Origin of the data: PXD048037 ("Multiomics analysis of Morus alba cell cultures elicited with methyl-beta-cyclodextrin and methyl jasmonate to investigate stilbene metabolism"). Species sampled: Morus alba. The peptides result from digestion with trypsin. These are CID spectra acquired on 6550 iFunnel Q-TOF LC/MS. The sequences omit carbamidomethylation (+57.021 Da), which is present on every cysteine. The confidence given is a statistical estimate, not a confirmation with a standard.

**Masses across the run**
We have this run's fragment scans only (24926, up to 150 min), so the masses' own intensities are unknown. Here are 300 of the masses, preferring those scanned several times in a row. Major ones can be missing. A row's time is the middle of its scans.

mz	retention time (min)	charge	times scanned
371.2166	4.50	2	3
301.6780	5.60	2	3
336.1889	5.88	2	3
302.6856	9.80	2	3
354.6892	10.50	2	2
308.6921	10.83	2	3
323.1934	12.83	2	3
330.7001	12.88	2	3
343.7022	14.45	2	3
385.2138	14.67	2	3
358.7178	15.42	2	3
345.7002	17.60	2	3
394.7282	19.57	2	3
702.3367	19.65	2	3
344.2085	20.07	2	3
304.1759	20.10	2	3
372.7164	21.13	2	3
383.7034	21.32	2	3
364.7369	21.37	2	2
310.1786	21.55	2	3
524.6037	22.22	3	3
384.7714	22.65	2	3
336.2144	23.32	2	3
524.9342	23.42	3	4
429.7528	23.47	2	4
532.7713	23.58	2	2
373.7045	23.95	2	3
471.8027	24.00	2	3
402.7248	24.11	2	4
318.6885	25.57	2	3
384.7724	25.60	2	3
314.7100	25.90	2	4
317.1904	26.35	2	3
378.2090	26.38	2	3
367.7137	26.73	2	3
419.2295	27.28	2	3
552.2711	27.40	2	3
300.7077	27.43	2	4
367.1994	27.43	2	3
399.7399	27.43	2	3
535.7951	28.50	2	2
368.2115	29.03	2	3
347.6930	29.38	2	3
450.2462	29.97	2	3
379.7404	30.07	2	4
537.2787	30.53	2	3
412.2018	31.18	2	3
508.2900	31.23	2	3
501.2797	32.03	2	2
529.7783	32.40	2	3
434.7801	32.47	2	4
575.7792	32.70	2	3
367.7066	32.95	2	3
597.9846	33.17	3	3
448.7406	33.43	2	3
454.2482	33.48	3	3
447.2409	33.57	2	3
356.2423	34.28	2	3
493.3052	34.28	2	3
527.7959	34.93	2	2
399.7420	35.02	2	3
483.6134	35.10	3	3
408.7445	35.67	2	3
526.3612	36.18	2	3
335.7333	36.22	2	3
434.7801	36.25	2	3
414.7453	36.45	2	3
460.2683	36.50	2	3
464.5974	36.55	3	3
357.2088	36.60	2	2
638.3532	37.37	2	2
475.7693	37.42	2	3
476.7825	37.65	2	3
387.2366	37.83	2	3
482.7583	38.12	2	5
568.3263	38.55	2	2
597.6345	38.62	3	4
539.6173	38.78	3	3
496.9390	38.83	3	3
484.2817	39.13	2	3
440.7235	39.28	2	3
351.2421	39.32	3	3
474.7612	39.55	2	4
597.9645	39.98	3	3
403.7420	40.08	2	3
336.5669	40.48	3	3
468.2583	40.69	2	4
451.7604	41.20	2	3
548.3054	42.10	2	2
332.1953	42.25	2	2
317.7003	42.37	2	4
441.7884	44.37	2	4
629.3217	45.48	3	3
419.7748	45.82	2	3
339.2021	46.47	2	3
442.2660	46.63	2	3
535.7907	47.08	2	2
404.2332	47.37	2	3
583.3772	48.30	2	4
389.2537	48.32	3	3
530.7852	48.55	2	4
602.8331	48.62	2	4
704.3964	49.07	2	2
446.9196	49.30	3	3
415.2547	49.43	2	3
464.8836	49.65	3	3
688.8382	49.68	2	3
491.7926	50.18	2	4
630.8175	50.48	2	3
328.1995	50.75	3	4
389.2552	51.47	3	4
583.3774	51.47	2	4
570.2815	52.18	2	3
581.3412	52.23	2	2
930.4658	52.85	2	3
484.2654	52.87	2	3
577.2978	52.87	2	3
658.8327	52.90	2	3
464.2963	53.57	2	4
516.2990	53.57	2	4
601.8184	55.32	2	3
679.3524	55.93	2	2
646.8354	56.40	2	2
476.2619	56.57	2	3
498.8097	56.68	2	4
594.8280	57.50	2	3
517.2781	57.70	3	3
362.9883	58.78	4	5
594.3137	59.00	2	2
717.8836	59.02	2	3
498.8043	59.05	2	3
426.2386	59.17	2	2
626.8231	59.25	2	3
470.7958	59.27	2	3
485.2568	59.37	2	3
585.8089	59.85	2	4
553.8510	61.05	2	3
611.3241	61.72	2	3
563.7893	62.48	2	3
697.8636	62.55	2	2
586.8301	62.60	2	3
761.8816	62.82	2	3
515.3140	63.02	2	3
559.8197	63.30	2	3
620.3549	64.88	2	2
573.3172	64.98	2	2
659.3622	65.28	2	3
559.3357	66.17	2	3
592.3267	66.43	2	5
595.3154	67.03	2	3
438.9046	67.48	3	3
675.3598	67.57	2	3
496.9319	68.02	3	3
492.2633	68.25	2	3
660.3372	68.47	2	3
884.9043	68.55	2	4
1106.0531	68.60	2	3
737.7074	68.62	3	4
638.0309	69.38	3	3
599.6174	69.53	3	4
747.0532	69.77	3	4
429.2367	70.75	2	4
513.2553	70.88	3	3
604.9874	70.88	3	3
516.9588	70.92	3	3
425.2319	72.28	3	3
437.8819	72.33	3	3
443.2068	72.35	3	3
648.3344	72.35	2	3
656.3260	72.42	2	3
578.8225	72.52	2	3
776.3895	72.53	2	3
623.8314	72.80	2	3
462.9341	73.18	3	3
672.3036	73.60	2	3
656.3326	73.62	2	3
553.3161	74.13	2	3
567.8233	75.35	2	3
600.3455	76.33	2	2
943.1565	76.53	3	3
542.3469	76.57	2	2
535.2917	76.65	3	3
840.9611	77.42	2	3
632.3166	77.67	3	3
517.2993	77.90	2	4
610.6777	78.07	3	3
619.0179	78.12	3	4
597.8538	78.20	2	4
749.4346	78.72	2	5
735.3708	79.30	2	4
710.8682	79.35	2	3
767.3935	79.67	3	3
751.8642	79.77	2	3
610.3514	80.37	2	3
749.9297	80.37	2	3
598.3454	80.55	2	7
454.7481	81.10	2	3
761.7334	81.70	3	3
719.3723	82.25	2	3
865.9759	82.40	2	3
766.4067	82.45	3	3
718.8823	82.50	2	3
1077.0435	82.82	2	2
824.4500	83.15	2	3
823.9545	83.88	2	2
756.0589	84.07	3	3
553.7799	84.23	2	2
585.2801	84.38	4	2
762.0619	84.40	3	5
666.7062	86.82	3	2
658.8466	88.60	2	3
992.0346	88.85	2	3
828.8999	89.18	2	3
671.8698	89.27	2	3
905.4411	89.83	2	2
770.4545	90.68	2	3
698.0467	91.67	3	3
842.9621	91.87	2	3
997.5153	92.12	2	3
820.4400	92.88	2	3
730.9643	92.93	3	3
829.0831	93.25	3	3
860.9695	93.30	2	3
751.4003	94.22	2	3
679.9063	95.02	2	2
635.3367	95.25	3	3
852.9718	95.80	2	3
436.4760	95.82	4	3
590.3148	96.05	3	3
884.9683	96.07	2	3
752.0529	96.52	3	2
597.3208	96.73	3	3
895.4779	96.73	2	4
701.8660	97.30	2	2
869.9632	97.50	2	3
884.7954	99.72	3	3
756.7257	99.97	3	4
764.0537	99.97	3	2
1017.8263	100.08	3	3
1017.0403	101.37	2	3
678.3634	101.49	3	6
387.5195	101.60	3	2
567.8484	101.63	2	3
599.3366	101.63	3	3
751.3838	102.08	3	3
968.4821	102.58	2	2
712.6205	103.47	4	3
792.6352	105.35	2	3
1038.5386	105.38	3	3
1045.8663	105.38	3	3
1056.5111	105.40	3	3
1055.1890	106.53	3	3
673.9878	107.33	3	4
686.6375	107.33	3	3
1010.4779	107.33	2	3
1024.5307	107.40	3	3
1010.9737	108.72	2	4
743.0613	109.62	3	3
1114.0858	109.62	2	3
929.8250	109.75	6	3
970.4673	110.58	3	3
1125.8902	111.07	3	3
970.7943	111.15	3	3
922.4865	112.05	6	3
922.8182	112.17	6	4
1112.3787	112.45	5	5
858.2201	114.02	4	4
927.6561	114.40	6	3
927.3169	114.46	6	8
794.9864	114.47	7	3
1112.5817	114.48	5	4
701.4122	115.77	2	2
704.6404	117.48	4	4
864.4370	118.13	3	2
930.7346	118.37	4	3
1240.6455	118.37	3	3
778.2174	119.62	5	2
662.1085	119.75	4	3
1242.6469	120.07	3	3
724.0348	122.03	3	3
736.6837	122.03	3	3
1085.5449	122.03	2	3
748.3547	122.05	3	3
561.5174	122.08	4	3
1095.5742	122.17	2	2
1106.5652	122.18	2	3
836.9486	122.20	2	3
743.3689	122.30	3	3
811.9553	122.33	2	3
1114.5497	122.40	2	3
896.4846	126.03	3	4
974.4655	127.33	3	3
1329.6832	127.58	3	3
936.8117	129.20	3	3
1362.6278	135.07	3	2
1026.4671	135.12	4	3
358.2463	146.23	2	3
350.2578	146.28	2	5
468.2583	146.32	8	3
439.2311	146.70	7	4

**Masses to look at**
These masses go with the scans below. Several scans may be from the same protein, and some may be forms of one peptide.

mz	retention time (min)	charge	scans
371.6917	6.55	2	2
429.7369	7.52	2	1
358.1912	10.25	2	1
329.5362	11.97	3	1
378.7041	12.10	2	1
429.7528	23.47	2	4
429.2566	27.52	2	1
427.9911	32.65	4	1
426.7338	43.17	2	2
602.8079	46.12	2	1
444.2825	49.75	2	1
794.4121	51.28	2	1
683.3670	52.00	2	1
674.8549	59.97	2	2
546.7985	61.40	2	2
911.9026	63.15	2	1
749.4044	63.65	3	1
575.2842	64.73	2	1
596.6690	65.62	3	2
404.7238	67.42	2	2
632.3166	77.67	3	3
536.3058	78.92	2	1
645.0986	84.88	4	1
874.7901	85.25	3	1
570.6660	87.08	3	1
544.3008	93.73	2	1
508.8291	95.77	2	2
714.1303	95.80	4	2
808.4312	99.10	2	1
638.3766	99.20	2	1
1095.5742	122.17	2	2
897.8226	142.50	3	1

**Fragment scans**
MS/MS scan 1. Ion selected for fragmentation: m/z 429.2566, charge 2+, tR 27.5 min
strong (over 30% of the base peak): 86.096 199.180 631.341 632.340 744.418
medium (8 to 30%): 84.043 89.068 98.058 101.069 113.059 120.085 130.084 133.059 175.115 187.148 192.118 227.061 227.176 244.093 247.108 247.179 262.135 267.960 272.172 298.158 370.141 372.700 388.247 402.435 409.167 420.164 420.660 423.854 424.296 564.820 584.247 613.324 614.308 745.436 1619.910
Ranking:
* ILQQLDK - probable
Marked peaks:
mz,ion
262.135,y2+
631.341,y5+
744.418,y6+
227.176,b2+
130.084,y1-NH3+
613.324,y5-H2O+
614.308,y5-NH3+
199.180,a2+
84.043,imm Q-NH3
86.096,imm L/I
101.069,imm Q

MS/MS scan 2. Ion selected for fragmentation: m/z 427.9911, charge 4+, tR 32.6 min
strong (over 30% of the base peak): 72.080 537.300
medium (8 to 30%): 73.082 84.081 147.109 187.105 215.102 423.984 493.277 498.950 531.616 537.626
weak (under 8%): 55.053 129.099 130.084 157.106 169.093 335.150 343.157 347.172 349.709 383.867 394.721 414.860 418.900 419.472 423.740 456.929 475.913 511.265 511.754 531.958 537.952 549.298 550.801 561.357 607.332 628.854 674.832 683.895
Ranking:
* VDQLRPGTSGHTLTVK - probable
Marked peaks:
mz,ion
561.357,y5+
349.709,y6++
549.298,y11++
683.895,y13++
498.950,y14+++
537.300,y15+++
215.102,b2+
343.157,b3+
130.084,y1-NH3+
187.105,a2+
423.740,precursor-NH3++++
72.080,imm V
84.081,imm K-NH3
73.082,imm V M+1

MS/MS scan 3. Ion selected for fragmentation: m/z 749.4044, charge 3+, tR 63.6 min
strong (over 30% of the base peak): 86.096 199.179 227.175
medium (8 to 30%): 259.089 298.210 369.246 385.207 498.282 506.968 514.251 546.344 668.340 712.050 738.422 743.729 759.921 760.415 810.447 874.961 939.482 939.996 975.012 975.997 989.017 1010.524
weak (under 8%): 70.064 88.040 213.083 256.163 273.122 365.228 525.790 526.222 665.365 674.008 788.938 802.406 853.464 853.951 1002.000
Ranking:
* LIAAEETPDGGLVGHLQVKQK(carb) - unlikely
Marked peaks:
mz,ion
759.921,y14++
810.447,y15++
874.961,y16++
939.482,y17++
975.012,y18++
1010.524,y19++
227.175,b2+
298.210,b3+
369.246,b4+
1002.000,y19-NH3++
199.179,a2+
743.729,precursor-NH3+++
256.163,int(IAA)
385.207,int(IAAE)
70.064,imm P
86.096,imm L/I
88.040,imm D

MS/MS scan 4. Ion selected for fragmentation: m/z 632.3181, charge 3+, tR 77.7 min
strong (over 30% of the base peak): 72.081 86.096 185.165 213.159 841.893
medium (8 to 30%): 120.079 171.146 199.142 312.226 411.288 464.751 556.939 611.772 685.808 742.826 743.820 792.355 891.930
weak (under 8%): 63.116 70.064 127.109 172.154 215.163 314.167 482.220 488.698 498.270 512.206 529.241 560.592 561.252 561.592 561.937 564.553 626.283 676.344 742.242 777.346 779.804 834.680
Ranking: unidentified

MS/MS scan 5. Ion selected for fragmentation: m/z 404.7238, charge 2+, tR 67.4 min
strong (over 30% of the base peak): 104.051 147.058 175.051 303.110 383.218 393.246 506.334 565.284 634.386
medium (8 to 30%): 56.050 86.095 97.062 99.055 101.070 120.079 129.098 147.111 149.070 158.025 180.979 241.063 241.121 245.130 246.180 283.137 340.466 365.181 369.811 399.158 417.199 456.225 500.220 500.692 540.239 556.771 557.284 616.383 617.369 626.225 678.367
Ranking:
* MGNLFVK - probable
Marked peaks:
mz,ion
147.111,y1+
246.180,y2+
393.246,y3+
506.334,y4+
303.110,b3+
86.095,imm L/I
104.051,imm M
120.079,imm F

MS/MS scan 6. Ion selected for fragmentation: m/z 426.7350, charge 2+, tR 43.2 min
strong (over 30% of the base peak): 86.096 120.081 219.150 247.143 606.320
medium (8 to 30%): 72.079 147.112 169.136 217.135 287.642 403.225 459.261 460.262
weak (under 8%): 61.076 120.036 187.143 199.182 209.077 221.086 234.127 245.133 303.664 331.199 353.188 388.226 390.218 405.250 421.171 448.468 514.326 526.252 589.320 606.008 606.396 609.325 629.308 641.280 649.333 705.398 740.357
Ranking:
* FVFAGPSK - confident
Marked peaks:
mz,ion
147.112,y1+
331.199,y3+
388.226,y4+
459.261,y5+
606.320,y6+
303.664,y6++
705.398,y7+
247.143,b2+
219.150,a2+
72.079,imm V
120.081,imm F

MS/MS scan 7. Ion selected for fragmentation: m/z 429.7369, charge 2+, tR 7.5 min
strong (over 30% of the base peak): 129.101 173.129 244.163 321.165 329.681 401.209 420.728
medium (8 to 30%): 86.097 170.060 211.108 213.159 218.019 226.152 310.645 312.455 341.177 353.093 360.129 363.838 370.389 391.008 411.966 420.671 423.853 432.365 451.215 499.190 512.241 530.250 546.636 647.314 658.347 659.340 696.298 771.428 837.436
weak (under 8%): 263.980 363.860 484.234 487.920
Ranking:
* SLKEPER - probable
Marked peaks:
mz,ion
401.209,y3+
530.250,y4+
658.347,y5+
329.681,y5++
771.428,y6+
512.241,y4-H2O+
321.165,y5-NH3++
173.129,a2+
420.728,precursor-H2O++
484.234,int(KEPE)
86.097,imm L/I

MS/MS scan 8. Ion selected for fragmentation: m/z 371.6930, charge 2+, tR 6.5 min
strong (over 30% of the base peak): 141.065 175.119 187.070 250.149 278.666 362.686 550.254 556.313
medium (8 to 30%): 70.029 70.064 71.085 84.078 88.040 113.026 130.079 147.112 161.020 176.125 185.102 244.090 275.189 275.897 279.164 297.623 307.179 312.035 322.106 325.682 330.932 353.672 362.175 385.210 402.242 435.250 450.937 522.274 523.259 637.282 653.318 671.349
Ranking:
* ADGPQVR - probable
Marked peaks:
mz,ion
175.119,y1+
402.242,y3+
250.149,y4++
556.313,y5+
278.666,y5++
671.349,y6+
187.070,b2+
244.090,b3+
385.210,y3-NH3+
550.254,b6-H2O+
362.686,precursor-H2O++
70.064,imm P
88.040,imm D
176.125,y1+ M+1

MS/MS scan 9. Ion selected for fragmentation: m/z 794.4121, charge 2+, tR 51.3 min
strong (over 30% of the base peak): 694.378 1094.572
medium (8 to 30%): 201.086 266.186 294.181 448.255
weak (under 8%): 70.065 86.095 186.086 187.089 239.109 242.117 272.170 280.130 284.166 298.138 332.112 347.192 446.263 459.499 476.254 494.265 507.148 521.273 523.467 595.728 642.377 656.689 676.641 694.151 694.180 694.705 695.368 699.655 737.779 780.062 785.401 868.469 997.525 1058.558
Ranking:
* EAPPVPEPEPVVAEK - probable
Marked peaks:
mz,ion
347.192,y3+
446.263,y4+
642.377,y6+
868.469,y8+
997.525,y9+
1094.572,y10+
694.378,y13++
201.086,b2+
298.138,b3+
494.265,b5+
280.130,b3-H2O+
476.254,b5-H2O+
785.401,precursor-H2O++
294.181,int(PPV)
70.065,imm P

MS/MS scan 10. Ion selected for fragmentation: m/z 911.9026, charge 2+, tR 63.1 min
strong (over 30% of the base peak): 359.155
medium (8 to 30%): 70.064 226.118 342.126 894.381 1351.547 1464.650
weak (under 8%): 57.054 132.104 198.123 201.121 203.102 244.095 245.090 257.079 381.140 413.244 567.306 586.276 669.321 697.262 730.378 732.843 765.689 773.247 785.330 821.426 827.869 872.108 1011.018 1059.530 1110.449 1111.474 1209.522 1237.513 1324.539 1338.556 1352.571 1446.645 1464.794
Ranking:
* DLQQEVTDGDVEIPQD + a sodium ion in place of a proton (+21.982 Da) (site open) - possible
Marked peaks:
mz,ion
359.155,y3+
894.381,y8+
1110.449,y10+
1209.522,y11+
1338.556,y12+
1351.547,b12+
1464.650,b13+
244.095,y2-H2O+
342.126,y3-NH3+
1446.645,b13-H2O+
201.121,a2+
198.123,int(PQ-CO)
226.118,int(PQ)
70.064,imm P

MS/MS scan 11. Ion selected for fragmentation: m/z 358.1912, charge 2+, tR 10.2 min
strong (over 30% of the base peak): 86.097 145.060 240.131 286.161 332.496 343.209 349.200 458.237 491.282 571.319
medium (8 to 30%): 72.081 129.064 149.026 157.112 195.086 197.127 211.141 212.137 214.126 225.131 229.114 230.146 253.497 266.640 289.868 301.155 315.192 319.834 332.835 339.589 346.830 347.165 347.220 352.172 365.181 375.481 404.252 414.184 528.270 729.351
Ranking:
* GSIDPAR - probable
Marked peaks:
mz,ion
343.209,y3+
458.237,y4+
571.319,y5+
286.161,y5++
145.060,b2+
240.131,b3-H2O+
230.146,a3+
86.097,imm L/I

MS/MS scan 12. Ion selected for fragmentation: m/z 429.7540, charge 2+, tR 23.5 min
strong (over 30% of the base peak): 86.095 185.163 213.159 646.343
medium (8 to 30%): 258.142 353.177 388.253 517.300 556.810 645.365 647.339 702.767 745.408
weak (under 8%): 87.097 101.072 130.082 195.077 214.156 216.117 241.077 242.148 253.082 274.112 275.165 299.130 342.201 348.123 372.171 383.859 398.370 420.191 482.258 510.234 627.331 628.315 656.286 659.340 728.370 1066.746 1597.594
Ranking: none found

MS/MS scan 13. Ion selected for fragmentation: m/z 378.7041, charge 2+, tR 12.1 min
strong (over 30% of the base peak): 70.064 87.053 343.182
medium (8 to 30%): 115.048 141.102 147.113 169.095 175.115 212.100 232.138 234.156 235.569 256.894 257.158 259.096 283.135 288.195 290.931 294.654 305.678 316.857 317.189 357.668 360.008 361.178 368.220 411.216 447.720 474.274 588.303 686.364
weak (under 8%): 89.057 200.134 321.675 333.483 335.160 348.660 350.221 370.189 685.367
Ranking:
* APNIEGR - probable
Marked peaks:
mz,ion
175.115,y1+
232.138,y2+
361.178,y3+
588.303,y5+
294.654,y5++
685.367,y6+
343.182,y6++
169.095,b2+
283.135,b3+
141.102,a2+
370.189,precursor-NH3++
212.100,int(PN)
70.064,imm P
87.053,imm N

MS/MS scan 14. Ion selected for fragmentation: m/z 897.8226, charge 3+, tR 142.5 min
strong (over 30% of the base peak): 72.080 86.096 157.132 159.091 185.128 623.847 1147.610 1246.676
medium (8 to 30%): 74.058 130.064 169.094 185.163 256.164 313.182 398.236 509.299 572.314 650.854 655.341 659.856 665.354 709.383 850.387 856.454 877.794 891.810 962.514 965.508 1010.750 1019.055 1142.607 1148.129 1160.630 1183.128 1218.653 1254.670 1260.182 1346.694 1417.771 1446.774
Ranking: no reliable match

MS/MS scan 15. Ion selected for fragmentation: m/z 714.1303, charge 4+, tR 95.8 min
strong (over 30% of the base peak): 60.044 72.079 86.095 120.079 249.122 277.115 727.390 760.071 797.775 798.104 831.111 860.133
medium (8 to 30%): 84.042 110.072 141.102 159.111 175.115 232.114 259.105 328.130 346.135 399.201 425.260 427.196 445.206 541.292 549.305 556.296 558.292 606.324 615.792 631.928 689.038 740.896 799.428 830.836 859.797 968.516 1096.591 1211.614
Ranking:
* EFSVLVDRPVGGSSIVDGQIELMLHR - probable
Marked peaks:
mz,ion
425.260,y3+
556.296,y4+
1096.591,y9+
1211.614,y10+
606.324,y10++
799.428,y14++
760.071,y21+++
797.775,y22+++
859.797,y24+++
277.115,b2+
259.105,b2-H2O+
346.135,b3-H2O+
445.206,b4-H2O+
558.292,b5-H2O+
249.122,a2+
60.044,imm S
72.079,imm V
86.095,imm L/I
110.072,imm H
120.079,imm F
798.104,y22+++ M+1

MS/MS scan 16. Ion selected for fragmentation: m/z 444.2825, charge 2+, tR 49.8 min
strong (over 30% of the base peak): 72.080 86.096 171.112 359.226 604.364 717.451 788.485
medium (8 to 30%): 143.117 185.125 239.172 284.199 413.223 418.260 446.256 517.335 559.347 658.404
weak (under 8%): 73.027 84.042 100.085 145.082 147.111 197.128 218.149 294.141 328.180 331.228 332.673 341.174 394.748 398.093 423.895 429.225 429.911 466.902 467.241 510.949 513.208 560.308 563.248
Ranking:
* VAISVSLAK - confident
Marked peaks:
mz,ion
147.111,y1+
218.149,y2+
331.228,y3+
418.260,y4+
517.335,y5+
604.364,y6+
717.451,y7+
359.226,y7++
788.485,y8+
394.748,y8++
171.112,b2+
284.199,b3+
143.117,a2+
72.080,imm V
86.096,imm L/I

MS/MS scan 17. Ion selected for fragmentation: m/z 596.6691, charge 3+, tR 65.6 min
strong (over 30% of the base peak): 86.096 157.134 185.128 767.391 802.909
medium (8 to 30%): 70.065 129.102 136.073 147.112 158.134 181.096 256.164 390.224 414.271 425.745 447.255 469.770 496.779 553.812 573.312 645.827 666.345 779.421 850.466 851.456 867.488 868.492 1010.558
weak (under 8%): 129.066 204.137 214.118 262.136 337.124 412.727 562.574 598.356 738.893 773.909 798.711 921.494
Ranking: not identified

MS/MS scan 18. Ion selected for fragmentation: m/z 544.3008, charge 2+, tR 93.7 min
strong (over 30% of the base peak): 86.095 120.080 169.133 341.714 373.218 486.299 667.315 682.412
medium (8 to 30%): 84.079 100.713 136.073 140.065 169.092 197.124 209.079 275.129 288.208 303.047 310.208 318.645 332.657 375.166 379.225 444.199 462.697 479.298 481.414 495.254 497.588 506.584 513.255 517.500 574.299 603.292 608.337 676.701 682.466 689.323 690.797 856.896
Ranking:
* (pyro)-QFFPVLPTR - probable
Marked peaks:
mz,ion
373.218,y3+
486.299,y4+
682.412,y6+
341.714,y6++
86.095,imm L/I
120.080,imm F

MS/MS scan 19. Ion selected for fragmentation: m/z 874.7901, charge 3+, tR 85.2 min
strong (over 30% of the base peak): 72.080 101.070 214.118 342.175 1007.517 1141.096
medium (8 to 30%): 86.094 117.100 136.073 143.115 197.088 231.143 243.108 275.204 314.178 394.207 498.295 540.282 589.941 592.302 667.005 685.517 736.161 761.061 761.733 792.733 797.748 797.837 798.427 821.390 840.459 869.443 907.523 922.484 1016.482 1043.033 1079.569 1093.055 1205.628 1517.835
Ranking:
* VNQPVAGNYYPLNLGIYIQDDKK - probable
Marked peaks:
mz,ion
275.204,y2+
1079.569,y9+
540.282,y9++
840.459,y14++
1007.517,y17++
1043.033,y18++
1141.096,y20++
761.061,y20+++
214.118,b2+
342.175,b3+
197.088,b2-NH3+
592.302,b6-NH3+
314.178,a3+
243.108,int(NQ)
72.080,imm V
86.094,imm L/I
101.070,imm Q
136.073,imm Y

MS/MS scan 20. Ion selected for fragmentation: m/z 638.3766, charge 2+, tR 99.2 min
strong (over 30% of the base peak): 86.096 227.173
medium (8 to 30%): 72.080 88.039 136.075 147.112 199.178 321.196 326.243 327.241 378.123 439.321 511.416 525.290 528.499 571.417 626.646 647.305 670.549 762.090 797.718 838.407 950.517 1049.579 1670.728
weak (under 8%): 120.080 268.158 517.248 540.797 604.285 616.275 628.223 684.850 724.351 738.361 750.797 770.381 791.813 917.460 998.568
Ranking:
* ILVLLDDFSIK - probable
Marked peaks:
mz,ion
147.112,y1+
724.351,y6+
950.517,y8+
1049.579,y9+
525.290,y9++
227.173,b2+
326.243,b3+
439.321,b4+
998.568,b9-H2O+
199.178,a2+
72.080,imm V
86.096,imm L/I
88.039,imm D
120.080,imm F

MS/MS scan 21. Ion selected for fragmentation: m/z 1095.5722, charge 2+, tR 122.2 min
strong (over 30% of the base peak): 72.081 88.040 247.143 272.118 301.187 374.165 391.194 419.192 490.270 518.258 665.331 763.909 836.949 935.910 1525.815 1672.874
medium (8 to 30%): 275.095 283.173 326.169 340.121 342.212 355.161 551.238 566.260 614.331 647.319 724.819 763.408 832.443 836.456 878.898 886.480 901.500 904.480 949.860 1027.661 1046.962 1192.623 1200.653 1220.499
Ranking: unidentified

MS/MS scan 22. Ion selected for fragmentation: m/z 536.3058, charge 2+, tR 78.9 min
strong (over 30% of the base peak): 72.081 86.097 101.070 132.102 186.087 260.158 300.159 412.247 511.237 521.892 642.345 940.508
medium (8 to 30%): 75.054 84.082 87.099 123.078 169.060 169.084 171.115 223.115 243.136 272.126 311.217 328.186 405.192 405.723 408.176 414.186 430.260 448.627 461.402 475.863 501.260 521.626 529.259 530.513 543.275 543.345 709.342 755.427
Ranking:
* VSGADVILGQI - confident
Marked peaks:
mz,ion
132.102,y1+
260.158,y2+
430.260,y4+
543.345,y5+
529.259,b6+
642.345,b7+
755.427,b8+
940.508,b10+
243.136,y2-NH3+
300.159,y3-NH3+
186.087,int(GQ)
328.186,int(DVI)
72.081,imm V
86.097,imm L/I
101.070,imm Q

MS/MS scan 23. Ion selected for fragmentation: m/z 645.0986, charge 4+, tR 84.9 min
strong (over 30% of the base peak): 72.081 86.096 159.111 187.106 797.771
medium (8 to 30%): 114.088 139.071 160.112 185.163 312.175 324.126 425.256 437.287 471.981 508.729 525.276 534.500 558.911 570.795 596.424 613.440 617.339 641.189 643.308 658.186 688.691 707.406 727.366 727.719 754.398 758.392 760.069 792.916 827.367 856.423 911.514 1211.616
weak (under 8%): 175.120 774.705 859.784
Relative to scan 15, this peptide measures about 276.13 Da lighter. Recurring here: that scan's y3+, y10+, y21+++ and y22+++.
Ranking:
* SVLVDRPVGGSSIVDGQIELMLHR - probable
Marked peaks:
mz,ion
175.120,y1+
312.175,y2+
425.256,y3+
911.514,y7+
1211.616,y10+
760.069,y21+++
797.771,y22+++
187.106,b2+
159.111,a2+
72.081,imm V
86.096,imm L/I

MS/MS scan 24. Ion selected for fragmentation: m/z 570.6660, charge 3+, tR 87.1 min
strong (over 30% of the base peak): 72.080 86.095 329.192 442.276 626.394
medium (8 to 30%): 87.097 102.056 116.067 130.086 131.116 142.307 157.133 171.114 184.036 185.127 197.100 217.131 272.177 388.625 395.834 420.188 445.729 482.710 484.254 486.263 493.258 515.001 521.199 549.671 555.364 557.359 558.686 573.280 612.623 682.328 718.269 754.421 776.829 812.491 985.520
Ranking: no reliable match

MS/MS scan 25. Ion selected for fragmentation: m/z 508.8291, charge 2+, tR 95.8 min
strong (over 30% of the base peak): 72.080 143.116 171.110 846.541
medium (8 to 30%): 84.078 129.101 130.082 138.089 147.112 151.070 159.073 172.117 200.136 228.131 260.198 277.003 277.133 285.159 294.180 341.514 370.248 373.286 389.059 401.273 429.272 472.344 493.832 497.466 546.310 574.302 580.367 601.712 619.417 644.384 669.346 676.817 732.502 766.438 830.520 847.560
Ranking:
* AVNLFVLLK - confident
Marked peaks:
mz,ion
147.112,y1+
260.198,y2+
373.286,y3+
472.344,y4+
619.417,y5+
732.502,y6+
846.541,y7+
171.110,b2+
285.159,b3+
644.384,b6+
129.101,y1-H2O+
143.116,a2+
72.080,imm V

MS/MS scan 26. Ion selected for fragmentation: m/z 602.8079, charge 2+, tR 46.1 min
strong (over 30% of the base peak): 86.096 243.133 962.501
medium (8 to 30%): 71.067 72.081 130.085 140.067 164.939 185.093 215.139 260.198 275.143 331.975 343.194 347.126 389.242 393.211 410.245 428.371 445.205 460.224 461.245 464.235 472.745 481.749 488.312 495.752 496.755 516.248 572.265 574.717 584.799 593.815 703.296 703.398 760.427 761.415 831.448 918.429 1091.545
Ranking:
* LEMAGSQVEIK - probable
Marked peaks:
mz,ion
260.198,y2+
389.242,y3+
488.312,y4+
703.398,y6+
760.427,y7+
831.448,y8+
962.501,y9+
481.749,y9++
1091.545,y10+
243.133,b2+
445.205,b4+
130.085,y1-NH3+
343.194,y6-H2O++
472.745,y9-H2O++
215.139,a2+
593.815,precursor-H2O++
72.081,imm V
86.096,imm L/I

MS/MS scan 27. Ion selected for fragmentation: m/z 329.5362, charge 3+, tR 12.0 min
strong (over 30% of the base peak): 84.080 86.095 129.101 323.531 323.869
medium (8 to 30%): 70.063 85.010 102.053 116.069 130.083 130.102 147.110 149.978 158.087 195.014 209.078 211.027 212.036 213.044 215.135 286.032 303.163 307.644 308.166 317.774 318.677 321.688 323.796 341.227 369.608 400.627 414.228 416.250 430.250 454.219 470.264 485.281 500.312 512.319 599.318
Ranking:
* ARLEELKK - likely
* RAIELLSGK - unlikely
More than one sequence is compatible with the scan.
Marked peaks, taking the likeliest candidate:
mz,ion
147.110,y1+
341.227,b3+
470.264,b4+
599.318,b5+
129.101,y1-H2O+
500.312,y4-NH3+
323.531,precursor-H2O+++
84.080,imm K-NH3
86.095,imm L/I
323.869,precursor-H2O+++ M+1

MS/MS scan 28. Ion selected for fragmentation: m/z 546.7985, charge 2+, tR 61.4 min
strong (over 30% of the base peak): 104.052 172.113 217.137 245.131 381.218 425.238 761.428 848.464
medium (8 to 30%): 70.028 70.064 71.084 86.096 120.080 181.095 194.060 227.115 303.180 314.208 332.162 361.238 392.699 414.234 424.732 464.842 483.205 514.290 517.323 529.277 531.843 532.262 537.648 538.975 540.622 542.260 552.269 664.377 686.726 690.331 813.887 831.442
Ranking:
* MISPFLTQR - probable
Marked peaks:
mz,ion
303.180,y2+
664.377,y5+
761.428,y6+
381.218,y6++
848.464,y7+
424.732,y7++
245.131,b2+
332.162,b3+
831.442,y7-NH3+
217.137,a2+
70.064,imm P
86.096,imm L/I
104.052,imm M
120.080,imm F

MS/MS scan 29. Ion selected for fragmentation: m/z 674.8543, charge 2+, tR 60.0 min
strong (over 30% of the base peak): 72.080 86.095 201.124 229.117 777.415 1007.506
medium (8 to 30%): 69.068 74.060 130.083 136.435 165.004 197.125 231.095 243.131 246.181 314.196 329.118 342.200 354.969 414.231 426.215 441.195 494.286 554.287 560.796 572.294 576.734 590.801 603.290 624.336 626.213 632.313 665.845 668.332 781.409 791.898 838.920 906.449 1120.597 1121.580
Ranking:
* VEITEPADFTVK - probable
Marked peaks:
mz,ion
246.181,y2+
777.415,y7+
906.449,y8+
1007.506,y9+
1120.597,y10+
560.796,y10++
229.117,b2+
342.200,b3+
572.294,b5+
554.287,b5-H2O+
201.124,a2+
665.845,precursor-H2O++
72.080,imm V
74.060,imm T
86.095,imm L/I

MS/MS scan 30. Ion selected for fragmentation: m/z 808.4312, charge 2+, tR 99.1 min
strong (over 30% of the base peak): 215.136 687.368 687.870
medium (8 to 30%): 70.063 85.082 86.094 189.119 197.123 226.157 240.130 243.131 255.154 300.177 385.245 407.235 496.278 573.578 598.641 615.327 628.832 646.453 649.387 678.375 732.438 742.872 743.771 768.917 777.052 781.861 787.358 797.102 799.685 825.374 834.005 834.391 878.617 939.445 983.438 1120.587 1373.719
Ranking: unidentified

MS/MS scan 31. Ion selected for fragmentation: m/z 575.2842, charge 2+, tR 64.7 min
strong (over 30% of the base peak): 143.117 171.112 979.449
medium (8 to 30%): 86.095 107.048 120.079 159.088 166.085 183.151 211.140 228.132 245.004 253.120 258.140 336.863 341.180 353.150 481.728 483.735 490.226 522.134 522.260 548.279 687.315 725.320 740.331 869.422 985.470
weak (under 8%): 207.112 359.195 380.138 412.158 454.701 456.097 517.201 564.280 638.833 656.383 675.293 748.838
Ranking:
* GLSEYHPISF - confident
Marked peaks:
mz,ion
166.085,y1+
253.120,y2+
979.449,y8+
490.226,y8++
171.112,b2+
258.140,b3+
687.315,b6+
483.735,b9-H2O++
143.117,a2+
517.201,int(SEYH)
86.095,imm L/I
120.079,imm F

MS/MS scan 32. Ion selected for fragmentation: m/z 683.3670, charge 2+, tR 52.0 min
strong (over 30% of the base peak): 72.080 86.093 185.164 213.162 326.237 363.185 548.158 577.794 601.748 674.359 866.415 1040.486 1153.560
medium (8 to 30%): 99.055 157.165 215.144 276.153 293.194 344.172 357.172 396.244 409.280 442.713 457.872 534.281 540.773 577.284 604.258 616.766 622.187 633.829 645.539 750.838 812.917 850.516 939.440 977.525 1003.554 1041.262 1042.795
Ranking:
* VILTGYN(deam)GIASEK - probable
Marked peaks:
mz,ion
276.153,y2+
363.185,y3+
939.440,y9+
1040.486,y10+
1153.560,y11+
577.284,y11++
633.829,y12++
213.162,b2+
326.237,b3+
1003.554,b10+
409.280,b4-H2O+
185.164,a2+
674.359,precursor-H2O++
72.080,imm V
86.093,imm L/I

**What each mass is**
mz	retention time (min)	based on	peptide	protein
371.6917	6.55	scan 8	ADGPQVR	Single-stranded DNA binding protein Ssb-like OB fold domain-containing protein (W9RCR1)
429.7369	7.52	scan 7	SLKEPER	60S ribosomal protein L12 (W9R6G5)
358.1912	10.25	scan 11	GSIDPAR	Protein phosphatase (W9RJ97)
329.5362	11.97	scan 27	ARLEELKK (uncertain)	peptidylprolyl isomerase (W9RQL9), if the peptide is right
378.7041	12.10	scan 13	APNIEGR	Putative S-adenosylmethionine-dependent methyltransferase (W9QWN6)
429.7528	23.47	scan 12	unassigned	-
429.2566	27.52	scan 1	ILQQLDK	Nuclear pore complex protein (W9QKS5)
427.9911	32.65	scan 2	VDQLRPGTSGHTLTVK	Single-stranded DNA binding protein Ssb-like OB fold domain-containing protein (W9RCR1)
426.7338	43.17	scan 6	FVFAGPSK	Patellin-3 (W9RNQ0)
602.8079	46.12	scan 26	LEMAGSQVEIK	Nuclear polyadenylated RNA-binding protein 4 (W9SBD2)
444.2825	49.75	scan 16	VAISVSLAK	21 kDa protein (W9RGV6)
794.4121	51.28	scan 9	EAPPVPEPEPVVAEK	Patellin-3 (W9RNQ0)
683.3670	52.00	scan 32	VILTGYN(deam)GIASEK	Pollen-specific protein C13 (W9SH60)
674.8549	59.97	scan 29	VEITEPADFTVK	Single-stranded DNA binding protein Ssb-like OB fold domain-containing protein (W9RCR1)
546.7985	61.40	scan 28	MISPFLTQR	Patellin-3 (W9RNQ0)
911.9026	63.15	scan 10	DLQQEVTDGDVEIPQD, carrying a sodium ion in place of a proton (+21.982 Da) at an undetermined site (only a guess)	60S ribosomal protein L12 (W9R6G5), if the peptide is right
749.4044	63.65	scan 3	LIAAEETPDGGLVGHLQVKQK(carb) (only a guess)	alpha-D-xyloside xylohydrolase (W9SB70), if the peptide is right
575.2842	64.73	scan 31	GLSEYHPISF	Alpha-L-arabinofuranosidase B arabinose-binding domain-containing protein (W9QXE7)
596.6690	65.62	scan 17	unassigned	-
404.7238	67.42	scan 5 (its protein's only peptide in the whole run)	MGNLFVK	Vacuolar protein sorting-associated protein 20-1-like protein (W9SI72) (rests on one peptide)
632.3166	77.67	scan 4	unassigned	-
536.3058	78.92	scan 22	VSGADVILGQI	Glutaredoxin-dependent peroxiredoxin (W9QVC2)
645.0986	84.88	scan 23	SVLVDRPVGGSSIVDGQIELMLHR	Lysosomal alpha-mannosidase (W9R0K3)
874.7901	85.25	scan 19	VNQPVAGNYYPLNLGIYIQDDKK	Lysosomal alpha-mannosidase (W9R0K3)
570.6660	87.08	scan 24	unassigned	-
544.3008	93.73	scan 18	(pyro)-QFFPVLPTR	DUF642 domain-containing protein (W9RT32)
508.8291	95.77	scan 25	AVNLFVLLK	Putative S-adenosylmethionine-dependent methyltransferase (W9QWN6)
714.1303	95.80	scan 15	EFSVLVDRPVGGSSIVDGQIELMLHR	Lysosomal alpha-mannosidase (W9R0K3)
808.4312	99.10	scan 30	unassigned	-
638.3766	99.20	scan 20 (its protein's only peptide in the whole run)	ILVLLDDFSIK	Dolichyl-diphosphooligosaccharide--protein glycosyltransferase 48 kDa subunit (W9QYI1) (rests on one peptide)
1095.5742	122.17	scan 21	unassigned	-
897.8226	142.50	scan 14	unassigned	-

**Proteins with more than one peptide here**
- Scans 2, 8 and 29: 3 peptides of Single-stranded DNA binding protein Ssb-like OB fold domain-containing protein (L484_027775, W9RCR1, Morus notabilis). These scans cover residues 16-31, 44-50 and 129-140 of its 158 residues.
- Scans 6, 9 and 28: 3 peptides of Patellin-3 (L484_008304, W9RNQ0, Morus notabilis). These scans cover residues 40-54, 477-485 and 490-497 of its 635 residues.
- Scans 13 and 25: 2 peptides of Putative S-adenosylmethionine-dependent methyltransferase (L484_019320, W9QWN6, Morus notabilis). These scans cover residues 147-153 and 324-332 of its 349 residues.
- Scans 15, 19 and 23: 3 peptides of Lysosomal alpha-mannosidase (L484_008686, W9R0K3, Morus notabilis). These scans cover residues 644-692 of its 901 residues.